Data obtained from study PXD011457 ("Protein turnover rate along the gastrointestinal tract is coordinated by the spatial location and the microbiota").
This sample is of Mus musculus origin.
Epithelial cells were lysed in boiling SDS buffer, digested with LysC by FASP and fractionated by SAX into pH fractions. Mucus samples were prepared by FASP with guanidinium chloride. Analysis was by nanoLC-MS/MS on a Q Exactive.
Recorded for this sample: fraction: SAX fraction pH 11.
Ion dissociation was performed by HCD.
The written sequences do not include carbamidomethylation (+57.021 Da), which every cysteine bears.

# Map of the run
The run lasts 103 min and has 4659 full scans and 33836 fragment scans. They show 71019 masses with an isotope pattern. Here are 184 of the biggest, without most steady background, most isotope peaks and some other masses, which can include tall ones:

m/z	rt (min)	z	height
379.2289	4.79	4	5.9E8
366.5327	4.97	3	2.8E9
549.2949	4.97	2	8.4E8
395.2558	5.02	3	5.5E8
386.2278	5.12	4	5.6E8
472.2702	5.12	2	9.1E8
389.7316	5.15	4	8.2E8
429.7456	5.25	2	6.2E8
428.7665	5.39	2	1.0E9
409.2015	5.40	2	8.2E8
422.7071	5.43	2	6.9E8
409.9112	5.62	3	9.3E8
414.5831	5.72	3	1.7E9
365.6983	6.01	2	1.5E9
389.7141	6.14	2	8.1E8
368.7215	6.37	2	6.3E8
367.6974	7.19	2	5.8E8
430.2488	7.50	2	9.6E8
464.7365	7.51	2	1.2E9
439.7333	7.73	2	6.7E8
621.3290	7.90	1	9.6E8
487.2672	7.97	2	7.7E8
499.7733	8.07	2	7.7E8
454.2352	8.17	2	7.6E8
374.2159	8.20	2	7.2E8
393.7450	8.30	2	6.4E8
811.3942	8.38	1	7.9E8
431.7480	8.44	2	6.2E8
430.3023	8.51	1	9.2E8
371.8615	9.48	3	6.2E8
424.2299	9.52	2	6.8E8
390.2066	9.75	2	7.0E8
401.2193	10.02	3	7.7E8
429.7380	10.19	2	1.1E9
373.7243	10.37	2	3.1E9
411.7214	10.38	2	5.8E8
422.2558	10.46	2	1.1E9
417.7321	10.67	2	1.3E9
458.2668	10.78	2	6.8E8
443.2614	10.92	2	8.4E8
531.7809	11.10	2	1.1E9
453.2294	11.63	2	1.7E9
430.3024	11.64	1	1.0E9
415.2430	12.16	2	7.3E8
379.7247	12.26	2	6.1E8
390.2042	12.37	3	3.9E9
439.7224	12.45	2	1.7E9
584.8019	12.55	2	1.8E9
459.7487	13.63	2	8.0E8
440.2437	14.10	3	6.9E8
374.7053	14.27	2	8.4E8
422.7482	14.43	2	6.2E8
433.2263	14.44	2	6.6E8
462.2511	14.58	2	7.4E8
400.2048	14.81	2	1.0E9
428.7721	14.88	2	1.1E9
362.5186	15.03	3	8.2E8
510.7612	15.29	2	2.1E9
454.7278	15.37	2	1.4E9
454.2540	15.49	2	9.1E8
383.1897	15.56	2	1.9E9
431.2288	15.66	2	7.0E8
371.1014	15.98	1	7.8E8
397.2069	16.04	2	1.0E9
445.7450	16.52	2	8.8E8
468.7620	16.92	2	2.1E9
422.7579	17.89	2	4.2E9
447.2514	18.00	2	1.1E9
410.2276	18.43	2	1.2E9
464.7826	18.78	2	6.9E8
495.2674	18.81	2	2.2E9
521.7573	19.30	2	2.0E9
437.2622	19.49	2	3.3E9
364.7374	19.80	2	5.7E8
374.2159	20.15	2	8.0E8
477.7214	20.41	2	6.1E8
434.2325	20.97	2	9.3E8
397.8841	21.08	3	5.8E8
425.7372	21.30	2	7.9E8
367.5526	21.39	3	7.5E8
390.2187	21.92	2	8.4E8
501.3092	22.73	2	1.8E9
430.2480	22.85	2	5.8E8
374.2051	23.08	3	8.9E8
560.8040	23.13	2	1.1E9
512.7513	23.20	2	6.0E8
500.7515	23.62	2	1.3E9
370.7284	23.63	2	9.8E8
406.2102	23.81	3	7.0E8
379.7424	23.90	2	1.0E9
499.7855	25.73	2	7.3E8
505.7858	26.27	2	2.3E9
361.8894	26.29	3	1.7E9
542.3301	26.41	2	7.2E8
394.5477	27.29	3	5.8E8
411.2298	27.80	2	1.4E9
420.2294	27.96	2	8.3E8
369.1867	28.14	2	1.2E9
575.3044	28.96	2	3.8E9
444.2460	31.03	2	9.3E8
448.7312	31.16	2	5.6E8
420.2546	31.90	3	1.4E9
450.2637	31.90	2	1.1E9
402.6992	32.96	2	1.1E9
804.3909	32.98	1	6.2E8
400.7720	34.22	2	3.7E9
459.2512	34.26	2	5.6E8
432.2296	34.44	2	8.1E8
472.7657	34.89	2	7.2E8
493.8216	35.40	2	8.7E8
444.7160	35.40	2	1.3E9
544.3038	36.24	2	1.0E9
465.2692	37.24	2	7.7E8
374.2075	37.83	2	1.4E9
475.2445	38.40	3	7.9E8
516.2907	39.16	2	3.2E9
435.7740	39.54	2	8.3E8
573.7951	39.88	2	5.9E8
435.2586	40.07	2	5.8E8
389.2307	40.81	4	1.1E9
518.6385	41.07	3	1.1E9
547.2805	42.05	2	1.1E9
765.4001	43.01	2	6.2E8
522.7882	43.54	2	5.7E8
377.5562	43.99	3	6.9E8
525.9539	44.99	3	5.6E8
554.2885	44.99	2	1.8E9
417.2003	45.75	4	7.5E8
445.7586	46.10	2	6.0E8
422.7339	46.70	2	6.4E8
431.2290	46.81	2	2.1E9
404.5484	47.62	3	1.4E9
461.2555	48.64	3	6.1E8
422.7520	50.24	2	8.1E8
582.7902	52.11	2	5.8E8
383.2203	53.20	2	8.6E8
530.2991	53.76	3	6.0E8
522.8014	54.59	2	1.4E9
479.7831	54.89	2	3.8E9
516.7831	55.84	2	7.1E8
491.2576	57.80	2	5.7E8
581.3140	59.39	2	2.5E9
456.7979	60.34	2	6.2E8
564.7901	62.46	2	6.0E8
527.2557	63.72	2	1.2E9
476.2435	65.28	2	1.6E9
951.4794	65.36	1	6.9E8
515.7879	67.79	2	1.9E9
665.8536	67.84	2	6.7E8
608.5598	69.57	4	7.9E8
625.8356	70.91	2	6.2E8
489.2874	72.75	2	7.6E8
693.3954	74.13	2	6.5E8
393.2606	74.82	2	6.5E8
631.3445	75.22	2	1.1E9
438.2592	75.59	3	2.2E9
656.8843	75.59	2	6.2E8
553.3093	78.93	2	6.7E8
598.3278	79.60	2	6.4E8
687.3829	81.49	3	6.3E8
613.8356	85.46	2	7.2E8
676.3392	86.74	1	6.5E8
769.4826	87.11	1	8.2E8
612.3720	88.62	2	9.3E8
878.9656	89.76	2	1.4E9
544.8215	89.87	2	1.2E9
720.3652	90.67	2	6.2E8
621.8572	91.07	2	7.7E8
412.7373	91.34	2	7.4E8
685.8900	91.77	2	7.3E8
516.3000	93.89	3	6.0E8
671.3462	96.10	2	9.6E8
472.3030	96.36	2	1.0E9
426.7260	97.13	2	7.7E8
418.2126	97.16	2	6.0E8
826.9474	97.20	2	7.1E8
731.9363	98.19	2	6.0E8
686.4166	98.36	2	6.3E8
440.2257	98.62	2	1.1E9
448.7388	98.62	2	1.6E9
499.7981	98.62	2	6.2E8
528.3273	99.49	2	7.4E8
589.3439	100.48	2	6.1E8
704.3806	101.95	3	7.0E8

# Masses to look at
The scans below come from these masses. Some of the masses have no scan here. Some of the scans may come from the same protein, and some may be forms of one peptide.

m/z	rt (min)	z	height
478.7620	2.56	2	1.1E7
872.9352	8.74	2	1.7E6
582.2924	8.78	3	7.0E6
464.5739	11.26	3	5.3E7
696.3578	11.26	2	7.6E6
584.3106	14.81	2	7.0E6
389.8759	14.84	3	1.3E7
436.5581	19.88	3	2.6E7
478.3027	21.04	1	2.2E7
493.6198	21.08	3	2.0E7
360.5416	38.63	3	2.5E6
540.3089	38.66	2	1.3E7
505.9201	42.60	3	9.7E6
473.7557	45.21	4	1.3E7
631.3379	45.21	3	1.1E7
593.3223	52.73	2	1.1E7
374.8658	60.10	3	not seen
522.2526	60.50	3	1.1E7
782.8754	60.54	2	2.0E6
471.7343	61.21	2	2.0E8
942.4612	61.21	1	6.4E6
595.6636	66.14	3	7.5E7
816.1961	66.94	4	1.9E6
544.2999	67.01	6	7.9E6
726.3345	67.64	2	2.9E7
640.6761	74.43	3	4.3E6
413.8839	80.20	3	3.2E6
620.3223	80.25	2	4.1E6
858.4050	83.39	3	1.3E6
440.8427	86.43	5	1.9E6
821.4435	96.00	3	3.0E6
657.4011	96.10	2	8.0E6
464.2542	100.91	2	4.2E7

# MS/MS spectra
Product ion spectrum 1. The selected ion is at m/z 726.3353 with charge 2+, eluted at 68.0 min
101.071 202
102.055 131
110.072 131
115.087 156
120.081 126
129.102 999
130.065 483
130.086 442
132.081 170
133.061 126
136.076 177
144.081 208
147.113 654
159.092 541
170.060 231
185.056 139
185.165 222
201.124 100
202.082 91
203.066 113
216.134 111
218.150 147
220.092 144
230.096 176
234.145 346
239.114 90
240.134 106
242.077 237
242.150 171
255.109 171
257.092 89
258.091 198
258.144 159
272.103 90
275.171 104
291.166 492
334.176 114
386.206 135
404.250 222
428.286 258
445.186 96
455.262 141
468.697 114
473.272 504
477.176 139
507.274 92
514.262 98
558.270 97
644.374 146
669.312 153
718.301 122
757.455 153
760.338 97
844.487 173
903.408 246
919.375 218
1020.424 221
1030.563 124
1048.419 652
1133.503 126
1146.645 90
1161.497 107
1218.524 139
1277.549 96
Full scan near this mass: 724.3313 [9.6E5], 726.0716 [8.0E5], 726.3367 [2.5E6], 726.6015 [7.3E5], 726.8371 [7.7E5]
Sequence: (ac)-MDRLCGSGELGSK 99%
Fragment ions: 102.055 = E immonium; 129.102 = y1-H2O; 130.086 = y1-NH3; 147.113 = y1; 202.082 = int. GSG; 216.134 = y2-H2O; 234.145 = y2; 240.134 = int. LGS-H2O; 258.144 = int. LGS; 291.166 = y3; 404.250 = y4; 445.186 = b3; 558.270 = b4; 718.301 = b5; 919.375 = b8; 1020.424 = a9; 1048.419 = b9; 1133.503 = a10; 1161.497 = b10; 1218.524 = b11

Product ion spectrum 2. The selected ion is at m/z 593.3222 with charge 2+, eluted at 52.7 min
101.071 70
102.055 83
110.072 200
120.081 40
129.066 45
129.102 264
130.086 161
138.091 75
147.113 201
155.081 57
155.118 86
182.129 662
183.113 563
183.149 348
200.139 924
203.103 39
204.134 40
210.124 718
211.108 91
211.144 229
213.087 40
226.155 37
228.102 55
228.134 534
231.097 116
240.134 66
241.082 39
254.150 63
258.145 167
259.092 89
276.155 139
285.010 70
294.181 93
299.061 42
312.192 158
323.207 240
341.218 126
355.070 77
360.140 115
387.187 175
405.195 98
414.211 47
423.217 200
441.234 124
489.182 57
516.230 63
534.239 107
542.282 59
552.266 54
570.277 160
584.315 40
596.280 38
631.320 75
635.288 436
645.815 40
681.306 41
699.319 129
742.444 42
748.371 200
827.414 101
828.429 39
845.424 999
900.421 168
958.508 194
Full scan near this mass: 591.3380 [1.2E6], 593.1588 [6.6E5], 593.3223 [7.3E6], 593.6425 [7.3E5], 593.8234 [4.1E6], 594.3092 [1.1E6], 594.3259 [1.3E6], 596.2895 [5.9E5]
Sequence: QVIPLTEEEK 99%
Fragment ions: 101.071 = a1; 102.055 = E immonium; 129.102 = y1-H2O; 130.086 = y1-NH3; 147.113 = y1; 183.149 = int. IP-CO; 200.139 = a2; 203.103 = int. TE-CO; 210.124 = b2-H2O; 211.108 = b2-NH3; 211.144 = int. IP; 213.087 = int. TE-H2O; 228.134 = b2; 231.097 = int. TE; 241.082 = int. EE-H2O; 258.145 = y2-H2O; 259.092 = int. EE; 276.155 = y2; 294.181 = int. PLT-H2O; 312.192 = int. PLT; 323.207 = b3-H2O; 341.218 = b3; 360.140 = int. TEE; 387.187 = y3-H2O; 405.195 = y3; 414.211 = y7-H2O++; 423.217 = y7++; 441.234 = int. PLTE; 489.182 = int. TEEE; 516.230 = y4-H2O; 534.239 = y4; 570.277 = int. PLTEE; 584.315 = prec-H2O++; 635.288 = y5; 699.319 = int. PLTEEE; 748.371 = y6; 827.414 = y7-H2O; 845.424 = y7; 958.508 = y8

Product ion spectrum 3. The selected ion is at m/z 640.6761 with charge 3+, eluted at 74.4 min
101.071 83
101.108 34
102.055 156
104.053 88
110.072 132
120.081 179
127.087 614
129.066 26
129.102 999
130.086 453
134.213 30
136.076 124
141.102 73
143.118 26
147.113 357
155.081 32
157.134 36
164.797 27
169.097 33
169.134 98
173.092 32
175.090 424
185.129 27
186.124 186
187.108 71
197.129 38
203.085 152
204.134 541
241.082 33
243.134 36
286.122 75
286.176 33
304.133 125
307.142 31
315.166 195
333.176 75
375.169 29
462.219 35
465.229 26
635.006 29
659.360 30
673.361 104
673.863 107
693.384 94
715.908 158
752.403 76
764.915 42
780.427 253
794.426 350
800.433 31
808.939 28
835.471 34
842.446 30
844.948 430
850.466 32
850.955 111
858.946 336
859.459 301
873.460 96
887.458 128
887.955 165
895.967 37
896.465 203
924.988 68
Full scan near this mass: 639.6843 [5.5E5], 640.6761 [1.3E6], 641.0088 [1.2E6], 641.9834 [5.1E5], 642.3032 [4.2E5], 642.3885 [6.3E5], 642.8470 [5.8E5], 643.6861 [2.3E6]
Sequence: AMTALARFRQAQLEEGK 99%
Fragment ions: 101.071 = Q immonium; 101.108 = K immonium; 102.055 = E immonium; 104.053 = M immonium; 120.081 = F immonium; 129.102 = y1-H2O; 130.086 = y1-NH3; 147.113 = y1; 155.081 = int. TA-H2O; 157.134 = int. AL-CO; 173.092 = int. TA; 175.090 = a2; 185.129 = int. AL; 186.124 = y2-H2O; 187.108 = y2-NH3; 203.085 = b2; 204.134 = y2; 243.134 = int. LE; 286.122 = b3-H2O; 286.176 = int. TAL; 304.133 = b3; 315.166 = y3-H2O; 333.176 = y3; 375.169 = b4; 462.219 = y4; 673.361 = b12++; 673.863 = b12++ 13C; 764.915 = y13-NH3++; 794.426 = b14++; 800.433 = y14-NH3++; 808.939 = y14++; 850.466 = y15-H2O++; 850.955 = y15-NH3++; 858.946 = b15++; 887.458 = b16++; 887.955 = b16++ 13C; 924.988 = y16++

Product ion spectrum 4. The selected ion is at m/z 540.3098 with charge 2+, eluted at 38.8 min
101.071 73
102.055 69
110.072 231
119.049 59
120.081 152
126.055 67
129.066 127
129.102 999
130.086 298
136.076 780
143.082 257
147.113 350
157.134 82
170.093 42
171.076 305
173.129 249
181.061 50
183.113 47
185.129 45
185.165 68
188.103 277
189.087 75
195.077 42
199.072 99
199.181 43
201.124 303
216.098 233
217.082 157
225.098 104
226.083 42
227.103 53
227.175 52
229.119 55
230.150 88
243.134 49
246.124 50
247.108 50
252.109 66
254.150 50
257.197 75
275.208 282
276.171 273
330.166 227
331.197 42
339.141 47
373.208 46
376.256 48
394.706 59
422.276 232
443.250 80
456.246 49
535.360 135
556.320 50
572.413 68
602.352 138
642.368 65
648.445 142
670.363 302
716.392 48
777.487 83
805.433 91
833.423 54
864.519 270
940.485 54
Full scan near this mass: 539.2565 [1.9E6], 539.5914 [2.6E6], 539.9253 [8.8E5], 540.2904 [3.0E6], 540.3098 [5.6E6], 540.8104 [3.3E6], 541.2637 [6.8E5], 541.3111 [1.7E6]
Sequence: NTSELLFKK 99%
Fragment ions: 102.055 = E immonium; 120.081 = F immonium; 129.102 = y1-H2O; 130.086 = y1-NH3; 147.113 = y1; 188.103 = a2; 199.072 = b2-NH3; 216.098 = b2; 257.197 = y2-H2O; 275.208 = y2; 330.166 = int. SEL; 422.276 = y3; 443.250 = int. SELL; 535.360 = y4; 648.445 = y5; 777.487 = y6; 864.519 = y7

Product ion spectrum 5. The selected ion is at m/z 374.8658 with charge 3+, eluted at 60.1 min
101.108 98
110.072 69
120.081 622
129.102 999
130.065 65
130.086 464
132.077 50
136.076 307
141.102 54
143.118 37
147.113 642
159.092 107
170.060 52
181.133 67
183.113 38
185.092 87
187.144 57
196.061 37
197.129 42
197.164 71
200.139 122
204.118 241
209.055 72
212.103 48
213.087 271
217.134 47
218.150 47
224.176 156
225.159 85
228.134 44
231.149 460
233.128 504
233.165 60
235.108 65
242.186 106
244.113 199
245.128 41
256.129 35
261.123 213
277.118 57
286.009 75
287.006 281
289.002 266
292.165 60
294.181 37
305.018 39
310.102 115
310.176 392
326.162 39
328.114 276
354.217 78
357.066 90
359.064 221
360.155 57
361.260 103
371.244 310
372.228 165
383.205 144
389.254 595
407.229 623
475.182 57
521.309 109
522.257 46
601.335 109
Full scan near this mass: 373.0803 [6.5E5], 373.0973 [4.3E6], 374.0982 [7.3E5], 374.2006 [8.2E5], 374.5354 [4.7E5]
Sequence: KLFPDDPYK 99%
Fragment ions: 101.108 = a1; 120.081 = F immonium; 129.102 = y1-H2O; 130.086 = y1-NH3; 136.076 = Y immonium; 147.113 = y1; 185.092 = int. PD-CO; 204.118 = y3++; 213.087 = int. PD; 217.134 = int. FP-CO; 224.176 = b2-H2O; 225.159 = b2-NH3; 233.128 = int. PY-CO; 242.186 = b2; 245.128 = int. FP; 261.123 = int. PY; 292.165 = b5-H2O++; 310.176 = y2; 328.114 = int. PDD; 360.155 = int. FPD; 361.260 = a3; 371.244 = b3-H2O; 372.228 = b3-NH3; 389.254 = b3; 407.229 = y3; 475.182 = int. FPDD; 522.257 = y4; 601.335 = b5

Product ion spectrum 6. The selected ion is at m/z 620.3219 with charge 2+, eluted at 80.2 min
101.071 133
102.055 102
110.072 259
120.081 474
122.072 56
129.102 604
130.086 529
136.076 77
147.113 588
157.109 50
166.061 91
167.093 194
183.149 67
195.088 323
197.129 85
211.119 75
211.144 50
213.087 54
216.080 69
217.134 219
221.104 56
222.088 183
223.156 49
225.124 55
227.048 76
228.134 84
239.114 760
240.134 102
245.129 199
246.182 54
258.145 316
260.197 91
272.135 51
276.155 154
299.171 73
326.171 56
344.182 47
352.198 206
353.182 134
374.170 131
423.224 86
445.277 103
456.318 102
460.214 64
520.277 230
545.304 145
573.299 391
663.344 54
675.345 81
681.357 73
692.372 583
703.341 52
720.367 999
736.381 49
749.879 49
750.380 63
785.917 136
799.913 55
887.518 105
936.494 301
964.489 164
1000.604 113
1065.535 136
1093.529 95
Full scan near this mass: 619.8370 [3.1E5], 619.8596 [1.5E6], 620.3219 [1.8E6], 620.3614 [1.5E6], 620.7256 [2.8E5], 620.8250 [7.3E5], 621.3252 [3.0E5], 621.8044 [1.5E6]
Sequence: RDTSLFPFEK 99%
Fragment ions: 102.055 = E immonium; 120.081 = F immonium; 129.102 = y1-H2O; 130.086 = y1-NH3; 147.113 = y1; 258.145 = y2-H2O; 272.135 = b2; 276.155 = y2; 374.170 = int. PFE; 423.224 = y3; 460.214 = b4; 520.277 = y4; 545.304 = a5; 573.299 = b5; 692.372 = a6; 703.341 = b6-NH3; 720.367 = b6; 936.494 = a8; 964.489 = b8; 1065.535 = a9; 1093.529 = b9
Likely also present: THIETVINALK (2+), giving 239.114 = b2; 260.197 = y2; 352.198 = b3; 445.277 = y4; 681.357 = b6; 887.518 = y8; 1000.604 = y9

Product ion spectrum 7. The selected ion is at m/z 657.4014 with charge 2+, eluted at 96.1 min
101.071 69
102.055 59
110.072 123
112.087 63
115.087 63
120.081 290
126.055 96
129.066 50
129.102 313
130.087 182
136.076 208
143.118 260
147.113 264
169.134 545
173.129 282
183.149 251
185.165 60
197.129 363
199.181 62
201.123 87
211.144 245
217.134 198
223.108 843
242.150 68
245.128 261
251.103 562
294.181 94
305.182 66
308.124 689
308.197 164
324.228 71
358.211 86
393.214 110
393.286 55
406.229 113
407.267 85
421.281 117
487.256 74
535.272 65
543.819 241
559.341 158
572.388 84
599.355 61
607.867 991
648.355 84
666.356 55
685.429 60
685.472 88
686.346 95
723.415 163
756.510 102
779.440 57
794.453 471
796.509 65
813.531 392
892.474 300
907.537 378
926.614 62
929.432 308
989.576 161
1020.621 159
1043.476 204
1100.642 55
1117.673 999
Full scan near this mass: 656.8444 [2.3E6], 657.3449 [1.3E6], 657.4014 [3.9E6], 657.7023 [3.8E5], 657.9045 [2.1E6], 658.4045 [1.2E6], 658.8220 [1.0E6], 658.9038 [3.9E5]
Sequence: VPPLIASFVRSK 99%
Fragment ions: 112.087 = R-NH3 immonium; 120.081 = F immonium; 129.102 = y1-H2O; 130.087 = y1-NH3; 147.113 = y1; 169.134 = a2; 197.129 = b2; 294.181 = b3; 308.197 = int. PPL; 324.228 = int. PLI; 407.267 = b4; 421.281 = int. PPLI; 559.341 = y10++; 599.355 = y11-NH3++; 607.867 = y11++; 723.415 = y6; 794.453 = y7; 907.537 = y8; 1020.621 = y9; 1100.642 = y10-NH3; 1117.673 = y10

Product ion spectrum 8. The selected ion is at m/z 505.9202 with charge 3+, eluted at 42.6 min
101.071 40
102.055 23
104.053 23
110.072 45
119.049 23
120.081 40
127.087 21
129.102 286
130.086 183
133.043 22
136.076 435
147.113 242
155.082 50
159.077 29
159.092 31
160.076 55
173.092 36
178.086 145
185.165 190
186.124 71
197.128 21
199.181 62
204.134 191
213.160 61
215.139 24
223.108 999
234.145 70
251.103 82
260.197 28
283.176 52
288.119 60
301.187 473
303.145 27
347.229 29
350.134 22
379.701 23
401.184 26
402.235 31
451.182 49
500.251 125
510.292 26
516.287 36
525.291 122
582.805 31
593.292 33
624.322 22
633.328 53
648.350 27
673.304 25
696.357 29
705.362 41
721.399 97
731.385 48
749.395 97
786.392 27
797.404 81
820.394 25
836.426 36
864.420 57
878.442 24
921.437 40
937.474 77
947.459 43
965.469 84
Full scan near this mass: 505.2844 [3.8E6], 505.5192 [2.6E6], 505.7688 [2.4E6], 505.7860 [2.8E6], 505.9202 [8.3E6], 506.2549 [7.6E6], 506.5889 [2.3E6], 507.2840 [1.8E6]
Sequence: SYTDYRVGTATPGK 99%
Fragment ions: 127.087 = int. PG-CO; 129.102 = y1-H2O; 130.086 = y1-NH3; 136.076 = Y immonium; 147.113 = y1; 155.082 = int. PG; 159.077 = int. GT; 173.092 = int. TA; 186.124 = y2-H2O; 204.134 = y2; 223.108 = a2; 251.103 = b2; 283.176 = y3-H2O; 301.187 = y3; 402.235 = y4; 516.287 = y10-H2O++; 525.291 = y10++; 582.805 = y11++; 624.322 = y12-H2O++; 633.328 = y12++

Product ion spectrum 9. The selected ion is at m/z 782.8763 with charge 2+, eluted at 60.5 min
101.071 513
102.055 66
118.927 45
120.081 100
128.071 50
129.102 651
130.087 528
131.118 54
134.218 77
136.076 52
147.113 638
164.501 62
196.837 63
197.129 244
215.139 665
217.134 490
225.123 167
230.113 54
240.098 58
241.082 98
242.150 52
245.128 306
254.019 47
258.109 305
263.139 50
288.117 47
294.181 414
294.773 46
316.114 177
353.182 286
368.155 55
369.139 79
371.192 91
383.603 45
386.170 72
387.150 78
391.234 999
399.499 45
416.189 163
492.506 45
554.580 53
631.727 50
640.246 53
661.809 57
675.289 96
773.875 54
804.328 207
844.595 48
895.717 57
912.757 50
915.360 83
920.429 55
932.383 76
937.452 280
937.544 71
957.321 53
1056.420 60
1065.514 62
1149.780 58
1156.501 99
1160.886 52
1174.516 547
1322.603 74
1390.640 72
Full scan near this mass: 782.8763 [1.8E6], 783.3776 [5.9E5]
Sequence: ELQEQMSRGDPFK 99%
Fragment ions: 101.071 = Q immonium; 102.055 = a1; 120.081 = F immonium; 129.102 = y1-H2O; 130.087 = y1-NH3; 147.113 = y1; 215.139 = a2; 217.134 = int. PF-CO; 225.123 = b2-H2O; 230.113 = int. QE-CO; 240.098 = int. QE-H2O; 242.150 = int. LQ; 245.128 = int. PF; 258.109 = int. QE; 294.181 = y2; 353.182 = b3-H2O; 368.155 = int. QEQ-H2O; 371.192 = b3; 386.170 = int. QEQ; 391.234 = y3; 416.189 = int. SRGD; 661.809 = y11++; 773.875 = prec-H2O++; 920.429 = y8-NH3; 937.452 = y8; 1065.514 = y9; 1156.501 = b10-H2O; 1174.516 = b10

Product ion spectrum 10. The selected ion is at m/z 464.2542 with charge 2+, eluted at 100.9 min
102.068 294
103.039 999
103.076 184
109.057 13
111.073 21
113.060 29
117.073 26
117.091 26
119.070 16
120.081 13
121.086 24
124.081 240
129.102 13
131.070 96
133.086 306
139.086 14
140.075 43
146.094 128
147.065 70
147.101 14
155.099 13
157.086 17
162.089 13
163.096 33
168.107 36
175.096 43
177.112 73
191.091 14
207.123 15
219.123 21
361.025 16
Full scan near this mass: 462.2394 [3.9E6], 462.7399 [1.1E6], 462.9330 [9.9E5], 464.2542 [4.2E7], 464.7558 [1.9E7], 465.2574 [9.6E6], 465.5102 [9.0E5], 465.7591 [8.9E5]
Sequence: unidentified

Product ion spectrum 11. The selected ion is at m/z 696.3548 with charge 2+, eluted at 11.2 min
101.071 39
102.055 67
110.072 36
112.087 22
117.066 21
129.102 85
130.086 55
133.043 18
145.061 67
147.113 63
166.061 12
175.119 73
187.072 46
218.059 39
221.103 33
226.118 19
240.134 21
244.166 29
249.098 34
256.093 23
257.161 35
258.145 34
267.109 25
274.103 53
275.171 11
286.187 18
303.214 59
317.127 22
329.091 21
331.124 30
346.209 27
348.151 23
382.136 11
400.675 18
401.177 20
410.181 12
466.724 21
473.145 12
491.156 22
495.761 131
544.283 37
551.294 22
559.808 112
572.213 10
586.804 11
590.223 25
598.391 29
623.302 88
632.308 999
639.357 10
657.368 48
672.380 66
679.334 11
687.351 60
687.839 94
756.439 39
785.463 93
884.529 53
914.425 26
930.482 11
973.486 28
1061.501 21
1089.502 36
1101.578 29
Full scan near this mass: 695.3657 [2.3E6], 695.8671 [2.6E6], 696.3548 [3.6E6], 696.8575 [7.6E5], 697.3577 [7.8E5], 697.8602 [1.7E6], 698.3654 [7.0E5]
Sequence: SGEGCVITRERK 99%
Fragment ions: 102.055 = E immonium; 112.087 = R-NH3 immonium; 117.066 = a2; 129.102 = y1-H2O; 130.086 = y1-NH3; 133.043 = C(cam) immonium; 145.061 = b2; 147.113 = y1; 256.093 = b3-H2O; 274.103 = b3; 286.187 = y2-NH3; 303.214 = y2; 317.127 = int. GCV; 331.124 = b4; 473.145 = b5-H2O; 491.156 = b5; 551.294 = y9-NH3++; 559.808 = y9++; 572.213 = b6-H2O; 590.223 = b6; 623.302 = b11++; 672.380 = y5-NH3; 687.351 = prec-H2O++; 687.839 = prec-NH3++; 785.463 = y6-NH3; 884.529 = y7-NH3; 1061.501 = a10; 1089.502 = b10; 1101.578 = y9-NH3

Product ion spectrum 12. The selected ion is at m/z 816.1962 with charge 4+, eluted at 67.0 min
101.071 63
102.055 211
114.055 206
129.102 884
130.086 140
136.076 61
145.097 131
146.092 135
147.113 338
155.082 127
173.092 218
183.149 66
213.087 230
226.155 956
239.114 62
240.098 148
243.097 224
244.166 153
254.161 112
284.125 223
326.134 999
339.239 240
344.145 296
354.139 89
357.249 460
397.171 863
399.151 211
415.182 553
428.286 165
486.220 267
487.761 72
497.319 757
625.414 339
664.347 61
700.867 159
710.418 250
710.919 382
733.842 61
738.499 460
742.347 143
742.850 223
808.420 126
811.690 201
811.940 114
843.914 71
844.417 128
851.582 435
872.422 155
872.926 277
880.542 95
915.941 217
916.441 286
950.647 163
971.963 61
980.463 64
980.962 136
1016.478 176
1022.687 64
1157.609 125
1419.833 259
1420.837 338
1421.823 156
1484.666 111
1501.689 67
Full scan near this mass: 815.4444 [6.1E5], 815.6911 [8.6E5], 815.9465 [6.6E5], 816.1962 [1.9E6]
Sequence: QQNQASRSQTATAEPKIPGEDAVLLKPRPK at M+3 90%
Fragment ions: 101.071 = a1; 102.055 = E immonium; 129.102 = y1-H2O; 130.086 = y1-NH3; 147.113 = y1; 226.155 = y2-H2O; 239.114 = b2-H2O; 240.098 = b2-NH3; 244.166 = y2; 284.125 = int. PGE; 339.239 = int. PKI; 354.139 = b3-NH3; 399.151 = int. PGED; 415.182 = int. EDAV; 497.319 = y4; 625.414 = y5; 710.418 = y13++; 710.919 = y13++ 13C; 738.499 = y6; 742.347 = b14-H2O++; 742.850 = b14-H2O++ 13C; 851.582 = y7; 950.647 = y8; 1419.833 = y13; 1420.837 = y13 13C; 1484.666 = b14-NH3; 1501.689 = b14

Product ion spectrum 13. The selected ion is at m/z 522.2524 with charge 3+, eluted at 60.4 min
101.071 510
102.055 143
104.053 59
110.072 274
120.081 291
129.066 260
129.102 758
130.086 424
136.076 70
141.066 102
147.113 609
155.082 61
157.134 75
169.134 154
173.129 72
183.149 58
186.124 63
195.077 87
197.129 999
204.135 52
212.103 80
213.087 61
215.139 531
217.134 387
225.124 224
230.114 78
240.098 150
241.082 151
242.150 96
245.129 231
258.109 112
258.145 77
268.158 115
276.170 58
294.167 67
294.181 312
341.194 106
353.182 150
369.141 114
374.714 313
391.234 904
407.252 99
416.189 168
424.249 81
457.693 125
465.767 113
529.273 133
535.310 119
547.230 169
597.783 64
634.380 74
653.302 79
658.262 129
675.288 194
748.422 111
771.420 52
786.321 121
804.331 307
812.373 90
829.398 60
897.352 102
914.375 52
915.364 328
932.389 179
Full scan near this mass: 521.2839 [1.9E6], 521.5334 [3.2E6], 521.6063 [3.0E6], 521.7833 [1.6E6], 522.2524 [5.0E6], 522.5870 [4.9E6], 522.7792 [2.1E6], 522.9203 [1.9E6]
Same neutral mass as scan 9, at another charge and at about the same time. The peaks in common include that scan's y1, y2 and y3.
Sequence: ELQEQMSRGDPFK 90%
Fragment ions: 101.071 = Q immonium; 102.055 = a1; 104.053 = M immonium; 120.081 = F immonium; 129.102 = y1-H2O; 130.086 = y1-NH3; 147.113 = y1; 215.139 = a2; 225.124 = b2-H2O; 276.170 = y2-H2O; 294.181 = y2; 353.182 = b3-H2O; 391.234 = y3; 416.189 = int. SRGD; 597.783 = y10++; 653.302 = y11-NH3++
Likely also present: RHLQVNVTNPVQCSLHGK (4+), giving 204.135 = y2; 294.167 = b2; 341.194 = y3; 407.252 = b3; 535.310 = b4; 634.380 = b5; 748.422 = b6; 829.398 = y7

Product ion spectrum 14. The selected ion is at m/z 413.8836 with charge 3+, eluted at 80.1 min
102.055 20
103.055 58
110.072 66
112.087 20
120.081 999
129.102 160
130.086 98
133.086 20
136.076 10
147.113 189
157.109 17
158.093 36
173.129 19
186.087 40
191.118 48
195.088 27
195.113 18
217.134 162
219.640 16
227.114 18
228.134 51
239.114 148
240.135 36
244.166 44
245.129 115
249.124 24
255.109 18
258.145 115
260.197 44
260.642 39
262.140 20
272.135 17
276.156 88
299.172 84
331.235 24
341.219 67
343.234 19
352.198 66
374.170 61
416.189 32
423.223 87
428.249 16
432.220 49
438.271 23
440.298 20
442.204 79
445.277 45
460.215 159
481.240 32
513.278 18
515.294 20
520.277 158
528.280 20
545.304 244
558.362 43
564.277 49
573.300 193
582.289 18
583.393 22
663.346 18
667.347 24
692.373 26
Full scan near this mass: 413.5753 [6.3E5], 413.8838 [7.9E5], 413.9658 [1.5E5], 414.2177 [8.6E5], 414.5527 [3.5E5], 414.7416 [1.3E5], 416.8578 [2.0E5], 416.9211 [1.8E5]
The same neutral mass as scan 6, in a different charge state and at about the same time. The peaks in common include that scan's b2, b4, b5, y1, y2, y3 and y4.
Sequence: RDTSLFPFEK 99%
Fragment ions: 102.055 = E immonium; 112.087 = R-NH3 immonium; 120.081 = F immonium; 129.102 = y1-H2O; 130.086 = y1-NH3; 147.113 = y1; 217.134 = int. FP-CO; 245.129 = int. FP; 255.109 = b2-NH3; 258.145 = y2-H2O; 260.642 = y4++; 272.135 = b2; 276.156 = y2; 374.170 = int. PFE; 423.223 = y3; 432.220 = a4; 442.204 = b4-H2O; 460.215 = b4; 520.277 = y4; 545.304 = a5; 573.300 = b5; 667.347 = y5

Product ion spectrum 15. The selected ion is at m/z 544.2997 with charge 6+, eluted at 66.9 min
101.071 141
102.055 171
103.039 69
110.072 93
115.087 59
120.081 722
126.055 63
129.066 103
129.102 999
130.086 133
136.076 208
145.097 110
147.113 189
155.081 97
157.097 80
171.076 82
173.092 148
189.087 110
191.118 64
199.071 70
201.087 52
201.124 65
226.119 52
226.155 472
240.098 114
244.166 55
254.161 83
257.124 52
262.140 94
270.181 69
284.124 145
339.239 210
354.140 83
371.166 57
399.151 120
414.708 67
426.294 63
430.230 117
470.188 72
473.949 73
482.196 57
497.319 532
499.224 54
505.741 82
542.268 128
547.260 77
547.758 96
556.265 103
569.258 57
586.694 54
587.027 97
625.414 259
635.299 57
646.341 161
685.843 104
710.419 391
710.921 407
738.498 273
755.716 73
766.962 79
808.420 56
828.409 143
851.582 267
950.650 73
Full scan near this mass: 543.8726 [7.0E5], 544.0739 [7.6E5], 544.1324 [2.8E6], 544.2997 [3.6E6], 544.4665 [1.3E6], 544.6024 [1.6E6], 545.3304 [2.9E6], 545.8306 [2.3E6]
Sequence: QQNQASRSQTATAEPKIPGEDAVLLKPRPK at M+2 90%
Fragment ions: 101.071 = a1; 102.055 = E immonium; 129.102 = y1-H2O; 130.086 = y1-NH3; 147.113 = y1; 226.155 = y2-H2O; 240.098 = b2-NH3; 244.166 = y2; 257.124 = b2; 284.124 = int. PGE; 339.239 = int. PKI; 354.140 = b3-NH3; 371.166 = b3; 399.151 = int. PGED; 426.294 = y7++; 470.188 = int. PGEDA; 473.949 = y13+++; 482.196 = b4-NH3; 497.319 = y4; 499.224 = b4; 505.741 = b9-H2O++; 556.265 = b10-H2O++; 569.258 = int. PGEDAV; 586.694 = y16+++; 587.027 = y16+++ 13C; 625.414 = y5; 710.419 = y13++; 710.921 = y13++ 13C; 738.498 = y6; 766.962 = y14++; 851.582 = y7; 950.650 = y8

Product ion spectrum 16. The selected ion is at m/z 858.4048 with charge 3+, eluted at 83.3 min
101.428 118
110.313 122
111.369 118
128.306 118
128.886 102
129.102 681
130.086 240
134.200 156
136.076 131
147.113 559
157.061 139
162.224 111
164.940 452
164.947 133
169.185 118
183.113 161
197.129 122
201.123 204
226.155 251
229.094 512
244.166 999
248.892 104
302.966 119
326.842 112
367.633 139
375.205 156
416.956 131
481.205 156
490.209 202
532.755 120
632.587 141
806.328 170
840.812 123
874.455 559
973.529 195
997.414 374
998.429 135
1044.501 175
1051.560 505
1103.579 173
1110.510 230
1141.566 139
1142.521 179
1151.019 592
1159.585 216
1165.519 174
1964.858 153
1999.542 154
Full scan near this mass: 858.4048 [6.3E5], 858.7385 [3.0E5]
Sequence: QFMREMSSLSSEGEVQNRTMPK at M+1 90%
Fragment ions: 129.102 = y1-H2O; 130.086 = y1-NH3; 147.113 = y1; 226.155 = y2-H2O; 244.166 = y2; 375.205 = y3; 490.209 = b8-H2O++; 806.328 = b6-NH3; 874.455 = y7; 973.529 = y8; 997.414 = b8; 1110.510 = b9; 1141.566 = y10-H2O; 1159.585 = y10

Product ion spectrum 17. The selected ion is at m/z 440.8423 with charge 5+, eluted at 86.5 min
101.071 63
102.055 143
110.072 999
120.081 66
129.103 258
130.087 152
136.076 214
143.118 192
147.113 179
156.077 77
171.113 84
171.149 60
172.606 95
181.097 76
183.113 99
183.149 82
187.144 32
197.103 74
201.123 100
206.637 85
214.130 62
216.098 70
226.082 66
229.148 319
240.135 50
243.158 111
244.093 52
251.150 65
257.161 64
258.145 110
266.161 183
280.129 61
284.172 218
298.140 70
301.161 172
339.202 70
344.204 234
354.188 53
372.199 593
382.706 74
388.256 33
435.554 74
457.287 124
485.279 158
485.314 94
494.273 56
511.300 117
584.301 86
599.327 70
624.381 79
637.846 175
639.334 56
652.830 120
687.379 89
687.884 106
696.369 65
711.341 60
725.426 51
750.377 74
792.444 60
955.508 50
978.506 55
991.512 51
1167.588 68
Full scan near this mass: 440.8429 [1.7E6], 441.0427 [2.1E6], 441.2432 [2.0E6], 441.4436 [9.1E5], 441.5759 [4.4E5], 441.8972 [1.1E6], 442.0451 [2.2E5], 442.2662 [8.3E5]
Sequence: GRSAINEVVTREYTINIHK 99%
Fragment ions: 102.055 = E immonium; 110.072 = H immonium; 129.103 = y1-H2O; 130.087 = y1-NH3; 136.076 = Y immonium; 147.113 = y1; 183.113 = int. VT-H2O; 197.103 = b2-NH3; 201.123 = int. VT; 214.130 = b2; 216.098 = int. NE-CO; 226.082 = int. NE-H2O; 244.093 = int. NE; 251.150 = int. IH; 266.161 = y2-H2O; 284.172 = y2; 301.161 = b3; 344.204 = a4; 354.188 = b4-H2O; 372.199 = b4; 457.287 = a5; 485.279 = b5; 494.273 = y4-NH3; 511.300 = y4; 599.327 = b6; 624.381 = y5; 637.846 = y10++; 687.379 = y11++; 687.884 = y11++ 13C; 711.341 = b7-NH3; 725.426 = y6

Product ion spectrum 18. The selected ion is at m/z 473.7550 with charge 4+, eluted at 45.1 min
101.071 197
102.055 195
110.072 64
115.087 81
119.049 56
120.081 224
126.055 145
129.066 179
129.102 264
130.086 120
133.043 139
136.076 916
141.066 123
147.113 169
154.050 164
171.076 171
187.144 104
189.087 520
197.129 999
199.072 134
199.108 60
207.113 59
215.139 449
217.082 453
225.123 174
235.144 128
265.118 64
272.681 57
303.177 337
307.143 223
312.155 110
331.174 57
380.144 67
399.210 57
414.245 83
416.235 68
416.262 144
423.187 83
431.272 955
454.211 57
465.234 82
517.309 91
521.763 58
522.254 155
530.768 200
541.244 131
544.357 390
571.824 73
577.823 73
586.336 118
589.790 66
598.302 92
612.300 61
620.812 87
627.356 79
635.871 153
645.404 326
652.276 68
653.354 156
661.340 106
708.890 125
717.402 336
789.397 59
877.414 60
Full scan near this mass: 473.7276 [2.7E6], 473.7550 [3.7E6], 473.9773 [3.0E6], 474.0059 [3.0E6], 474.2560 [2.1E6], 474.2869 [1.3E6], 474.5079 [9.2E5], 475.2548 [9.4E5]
Sequence: ELSEYVRNQQTIGARK 90%
Fragment ions: 101.071 = Q immonium; 102.055 = a1; 129.066 = int. GA; 129.102 = y1-H2O; 130.086 = y1-NH3; 136.076 = Y immonium; 147.113 = y1; 189.087 = int. SE-CO; 199.072 = int. SE-H2O; 215.139 = a2; 217.082 = int. SE; 225.123 = b2-H2O; 272.681 = y5++; 312.155 = b3-H2O; 380.144 = int. SEY; 399.210 = int. RNQ; 414.245 = y4-NH3; 431.272 = y4; 544.357 = y5; 577.823 = y10-NH3++; 586.336 = y10++; 627.356 = y11-NH3++; 635.871 = y11++; 645.404 = y6; 708.890 = y12-NH3++; 717.402 = y12++

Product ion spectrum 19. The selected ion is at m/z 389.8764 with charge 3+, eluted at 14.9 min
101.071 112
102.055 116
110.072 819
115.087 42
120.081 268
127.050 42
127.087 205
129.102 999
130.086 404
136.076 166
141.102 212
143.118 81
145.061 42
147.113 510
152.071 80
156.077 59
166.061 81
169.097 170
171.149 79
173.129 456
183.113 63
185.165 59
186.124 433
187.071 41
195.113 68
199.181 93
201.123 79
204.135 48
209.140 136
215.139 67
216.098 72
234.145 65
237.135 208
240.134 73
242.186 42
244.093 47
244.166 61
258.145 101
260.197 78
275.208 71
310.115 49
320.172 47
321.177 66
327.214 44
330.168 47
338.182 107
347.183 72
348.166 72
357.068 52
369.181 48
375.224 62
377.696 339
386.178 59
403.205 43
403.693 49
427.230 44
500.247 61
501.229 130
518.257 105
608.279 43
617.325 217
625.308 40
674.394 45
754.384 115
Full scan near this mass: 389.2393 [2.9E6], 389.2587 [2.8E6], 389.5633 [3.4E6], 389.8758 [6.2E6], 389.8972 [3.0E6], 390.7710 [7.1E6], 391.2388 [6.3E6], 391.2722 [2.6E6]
Sequence: NVTVHVQGGEK 99%
Fragment ions: 101.071 = Q immonium; 102.055 = E immonium; 110.072 = H immonium; 129.102 = y1-H2O; 130.086 = y1-NH3; 147.113 = y1; 186.124 = a2; 244.093 = int. GGE; 258.145 = y2-H2O; 320.172 = int. TVH-H2O; 338.182 = int. TVH; 369.181 = y7-NH3++; 377.696 = y7++; 427.230 = y8++; 500.247 = y5-H2O; 501.229 = y5-NH3; 518.257 = y5; 617.325 = y6; 754.384 = y7

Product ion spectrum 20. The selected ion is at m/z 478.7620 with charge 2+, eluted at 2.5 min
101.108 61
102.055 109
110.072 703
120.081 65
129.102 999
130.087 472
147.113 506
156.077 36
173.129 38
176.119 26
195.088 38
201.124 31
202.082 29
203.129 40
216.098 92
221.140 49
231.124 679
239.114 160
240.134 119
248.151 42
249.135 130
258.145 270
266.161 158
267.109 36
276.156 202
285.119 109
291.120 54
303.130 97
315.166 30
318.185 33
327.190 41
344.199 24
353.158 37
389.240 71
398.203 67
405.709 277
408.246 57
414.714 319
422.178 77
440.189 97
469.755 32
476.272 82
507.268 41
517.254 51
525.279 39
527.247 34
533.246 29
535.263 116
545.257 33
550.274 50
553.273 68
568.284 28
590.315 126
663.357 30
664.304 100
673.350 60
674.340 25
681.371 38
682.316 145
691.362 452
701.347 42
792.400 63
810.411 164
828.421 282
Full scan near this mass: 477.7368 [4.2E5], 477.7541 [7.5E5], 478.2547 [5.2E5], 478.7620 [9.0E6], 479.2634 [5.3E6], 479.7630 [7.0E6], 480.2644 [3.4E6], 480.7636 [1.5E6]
Sequence: KHTNSLEK 99%
Fragment ions: 101.108 = a1; 102.055 = E immonium; 110.072 = H immonium; 129.102 = y1-H2O; 130.087 = y1-NH3; 147.113 = y1; 173.129 = int. SL-CO; 201.124 = int. SL; 202.082 = int. NS; 216.098 = int. TN; 239.114 = int. HT; 248.151 = b2-H2O; 249.135 = b2-NH3; 258.145 = y2-H2O; 266.161 = b2; 276.156 = y2; 285.119 = int. TNS-H2O; 303.130 = int. TNS; 315.166 = int. NSL; 353.158 = int. HTN; 389.240 = y3; 405.709 = b7++; 414.714 = y7++; 440.189 = int. HTNS; 469.755 = prec-H2O++; 476.272 = y4; 550.274 = b5-H2O; 568.284 = b5; 590.315 = y5; 663.357 = b6-H2O; 673.350 = y6-H2O; 674.340 = y6-NH3; 681.371 = b6; 691.362 = y6; 792.400 = b7-H2O; 810.411 = b7; 828.421 = y7

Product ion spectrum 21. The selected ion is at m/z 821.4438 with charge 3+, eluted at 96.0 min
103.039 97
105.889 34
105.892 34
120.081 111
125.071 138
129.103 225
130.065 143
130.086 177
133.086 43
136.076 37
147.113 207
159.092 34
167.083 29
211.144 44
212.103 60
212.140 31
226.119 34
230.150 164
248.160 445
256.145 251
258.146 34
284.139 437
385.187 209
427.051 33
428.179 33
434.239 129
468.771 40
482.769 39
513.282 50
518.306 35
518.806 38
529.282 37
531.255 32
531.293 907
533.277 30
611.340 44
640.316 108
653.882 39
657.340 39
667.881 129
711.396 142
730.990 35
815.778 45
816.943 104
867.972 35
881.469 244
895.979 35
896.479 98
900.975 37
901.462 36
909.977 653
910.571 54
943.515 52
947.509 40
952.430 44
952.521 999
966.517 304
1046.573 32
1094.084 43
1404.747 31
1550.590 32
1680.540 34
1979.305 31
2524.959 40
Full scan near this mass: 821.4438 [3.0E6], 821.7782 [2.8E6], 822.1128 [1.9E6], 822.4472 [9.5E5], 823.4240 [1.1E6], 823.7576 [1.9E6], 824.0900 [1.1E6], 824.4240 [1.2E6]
Sequence: (ac)-SRSRQPPLVTGISPNEGIPWTK 99%
Fragment ions: 129.103 = y1-H2O; 130.086 = y1-NH3; 147.113 = y1; 159.092 = W immonium; 211.144 = int. PL; 212.103 = int. PN; 226.119 = int. QP; 230.150 = y2-H2O; 248.160 = y2; 256.145 = int. PW-CO; 258.146 = int. VTG; 284.139 = int. PW; 385.187 = int. PWT; 428.179 = int. SPNE; 434.239 = y3; 482.769 = b8++; 513.282 = y4-H2O; 529.282 = b4; 531.293 = y4; 611.340 = b11++; 640.316 = b5-NH3; 657.340 = b5; 667.881 = b12++; 711.396 = b13++; 816.943 = b15++; 881.469 = b16++; 900.975 = b17-H2O++; 901.462 = b17-NH3++; 909.977 = b17++; 947.509 = b8-NH3; 966.517 = b18++; 1046.573 = b9-NH3; 1404.747 = b13-NH3

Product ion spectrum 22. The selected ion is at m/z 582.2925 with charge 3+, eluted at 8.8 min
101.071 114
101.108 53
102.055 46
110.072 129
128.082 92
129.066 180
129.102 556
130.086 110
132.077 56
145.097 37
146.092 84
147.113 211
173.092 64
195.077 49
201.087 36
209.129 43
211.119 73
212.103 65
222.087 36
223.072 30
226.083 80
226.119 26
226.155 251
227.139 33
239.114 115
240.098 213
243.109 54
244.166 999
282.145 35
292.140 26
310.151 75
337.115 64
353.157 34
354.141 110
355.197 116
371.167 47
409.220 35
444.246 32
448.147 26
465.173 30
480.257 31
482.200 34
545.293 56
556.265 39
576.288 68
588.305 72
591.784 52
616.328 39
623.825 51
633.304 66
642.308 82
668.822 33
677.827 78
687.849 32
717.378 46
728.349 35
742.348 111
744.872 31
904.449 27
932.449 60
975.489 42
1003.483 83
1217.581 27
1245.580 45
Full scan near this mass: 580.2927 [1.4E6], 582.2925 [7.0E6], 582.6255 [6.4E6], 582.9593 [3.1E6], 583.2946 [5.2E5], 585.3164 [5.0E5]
Sequence: QQNQASRSQTATAEPK 99%
Fragment ions: 101.071 = a1; 101.108 = K immonium; 102.055 = E immonium; 129.102 = y1-H2O; 130.086 = y1-NH3; 145.097 = int. TA-CO; 147.113 = y1; 173.092 = int. TA; 201.087 = int. AE; 226.155 = y2-H2O; 227.139 = y2-NH3; 239.114 = b2-H2O; 240.098 = b2-NH3; 243.109 = int. QN; 244.166 = y2; 353.157 = b3-H2O; 354.141 = b3-NH3; 355.197 = y3-H2O; 371.167 = b3; 444.246 = y4; 482.200 = b4-NH3; 545.293 = y5; 556.265 = b10-H2O++; 576.288 = prec-H2O+++; 588.305 = y11++; 591.784 = b11-H2O++; 616.328 = y6; 623.825 = y12++; 642.308 = b12-H2O++; 677.827 = b13-H2O++; 687.849 = y13++; 717.378 = y7; 742.348 = b14-H2O++; 744.872 = y14++

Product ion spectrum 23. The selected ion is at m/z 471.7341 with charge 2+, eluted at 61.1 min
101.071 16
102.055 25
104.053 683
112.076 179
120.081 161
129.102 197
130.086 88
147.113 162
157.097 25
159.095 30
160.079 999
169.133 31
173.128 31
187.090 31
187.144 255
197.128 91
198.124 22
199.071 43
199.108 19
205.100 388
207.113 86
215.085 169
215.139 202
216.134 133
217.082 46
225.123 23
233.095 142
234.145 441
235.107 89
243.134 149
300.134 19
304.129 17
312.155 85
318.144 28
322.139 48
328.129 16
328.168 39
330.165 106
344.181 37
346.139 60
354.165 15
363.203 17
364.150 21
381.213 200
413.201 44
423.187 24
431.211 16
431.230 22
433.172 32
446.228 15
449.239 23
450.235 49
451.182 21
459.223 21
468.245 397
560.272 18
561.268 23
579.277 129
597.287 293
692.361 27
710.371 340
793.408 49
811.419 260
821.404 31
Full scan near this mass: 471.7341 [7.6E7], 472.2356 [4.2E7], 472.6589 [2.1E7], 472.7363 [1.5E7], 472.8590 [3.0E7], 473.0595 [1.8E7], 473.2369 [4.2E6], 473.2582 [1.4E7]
Sequence: MTLESFSK 99%
Fragment ions: 102.055 = E immonium; 104.053 = M immonium; 120.081 = F immonium; 129.102 = y1-H2O; 130.086 = y1-NH3; 147.113 = y1; 187.144 = int. TL-CO; 197.128 = int. TL-H2O; 199.071 = int. ES-H2O; 205.100 = a2; 207.113 = int. SF-CO; 215.085 = b2-H2O; 215.139 = int. TL; 216.134 = y2-H2O; 217.082 = int. ES; 225.123 = int. LE-H2O; 233.095 = b2; 234.145 = y2; 235.107 = int. SF; 243.134 = int. LE; 304.129 = int. SFS-H2O; 312.155 = int. LES-H2O; 322.139 = int. SFS; 328.168 = b3-H2O; 330.165 = int. LES; 344.181 = int. TLE; 346.139 = int. ESF-H2O; 363.203 = y3-H2O; 364.150 = int. ESF; 381.213 = y3; 431.211 = int. TLES; 450.235 = y4-H2O; 451.182 = int. ESFS; 468.245 = y4; 579.277 = y5-H2O; 597.287 = y5; 692.361 = y6-H2O; 710.371 = y6; 793.408 = y7-H2O; 811.419 = y7

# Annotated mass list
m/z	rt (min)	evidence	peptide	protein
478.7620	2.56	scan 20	KHTNSLEK	Abcc3
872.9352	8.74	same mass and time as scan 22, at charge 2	QQNQASRSQTATAEPK	Abcc3
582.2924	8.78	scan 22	QQNQASRSQTATAEPK	Abcc3
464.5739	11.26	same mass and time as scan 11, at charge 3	SGEGCVITRERK	Asah1
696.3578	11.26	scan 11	SGEGCVITRERK	Asah1
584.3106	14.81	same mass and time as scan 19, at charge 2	NVTVHVQGGEK	Abcc3
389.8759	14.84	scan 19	NVTVHVQGGEK	Abcc3
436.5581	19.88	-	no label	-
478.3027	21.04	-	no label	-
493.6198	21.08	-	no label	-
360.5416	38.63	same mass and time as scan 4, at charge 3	NTSELLFKK	Oxnad1
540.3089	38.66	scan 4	NTSELLFKK	Oxnad1
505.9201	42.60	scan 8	SYTDYRVGTATPGK	Gbe1
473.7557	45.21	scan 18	ELSEYVRNQQTIGARK	Bzw1
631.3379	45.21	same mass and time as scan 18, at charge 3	ELSEYVRNQQTIGARK	Bzw1
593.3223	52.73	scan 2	QVIPLTEEEK	Acot11
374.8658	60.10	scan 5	KLFPDDPYK	Gsto1
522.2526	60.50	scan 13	ELQEQMSRGDPFK	Bzw1
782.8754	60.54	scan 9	ELQEQMSRGDPFK	Bzw1
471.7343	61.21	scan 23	MTLESFSK	Gsto1
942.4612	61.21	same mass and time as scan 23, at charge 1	MTLESFSK	Gsto1
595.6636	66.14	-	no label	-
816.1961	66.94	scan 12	QQNQASRSQTATAEPKIPGEDAVLLKPRPK at M+3	Abcc3
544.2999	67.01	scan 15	QQNQASRSQTATAEPKIPGEDAVLLKPRPK at M+2	Abcc3
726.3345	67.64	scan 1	(ac)-MDRLCGSGELGSK	Abcc3
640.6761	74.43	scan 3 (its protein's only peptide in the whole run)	AMTALARFRQAQLEEGK	Isy1 (rests on one peptide)
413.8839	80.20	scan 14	RDTSLFPFEK	Mrpl40
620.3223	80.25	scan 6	RDTSLFPFEK	Mrpl40
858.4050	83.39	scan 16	QFMREMSSLSSEGEVQNRTMPK at M+1	Abcc3
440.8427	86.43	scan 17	GRSAINEVVTREYTINIHK	Rpl31
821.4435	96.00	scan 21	(ac)-SRSRQPPLVTGISPNEGIPWTK	Exoc2
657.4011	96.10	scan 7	VPPLIASFVRSK	Gsto1
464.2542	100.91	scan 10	no label	-

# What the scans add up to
- Scans 1, 12, 15, 16, 19, 20 and 22: 6 peptides of ATP-binding cassette sub-family C member 3 (Abcc3, B2RX12). These scans cover residues 1-13, 263-292, 897-926 and 1304-1314 of its 1523 residues.
- Scans 5, 7 and 23: 3 peptides of Glutathione S-transferase omega-1 (Gsto1, O09131). These scans cover residues 101-109 and 115-134 of its 240 residues.
- Scans 9, 13 and 18: 2 peptides of eIF5-mimic protein 2 (Bzw1, Q9CQC6). These scans cover residues 240-255 and 260-272 of its 419 residues.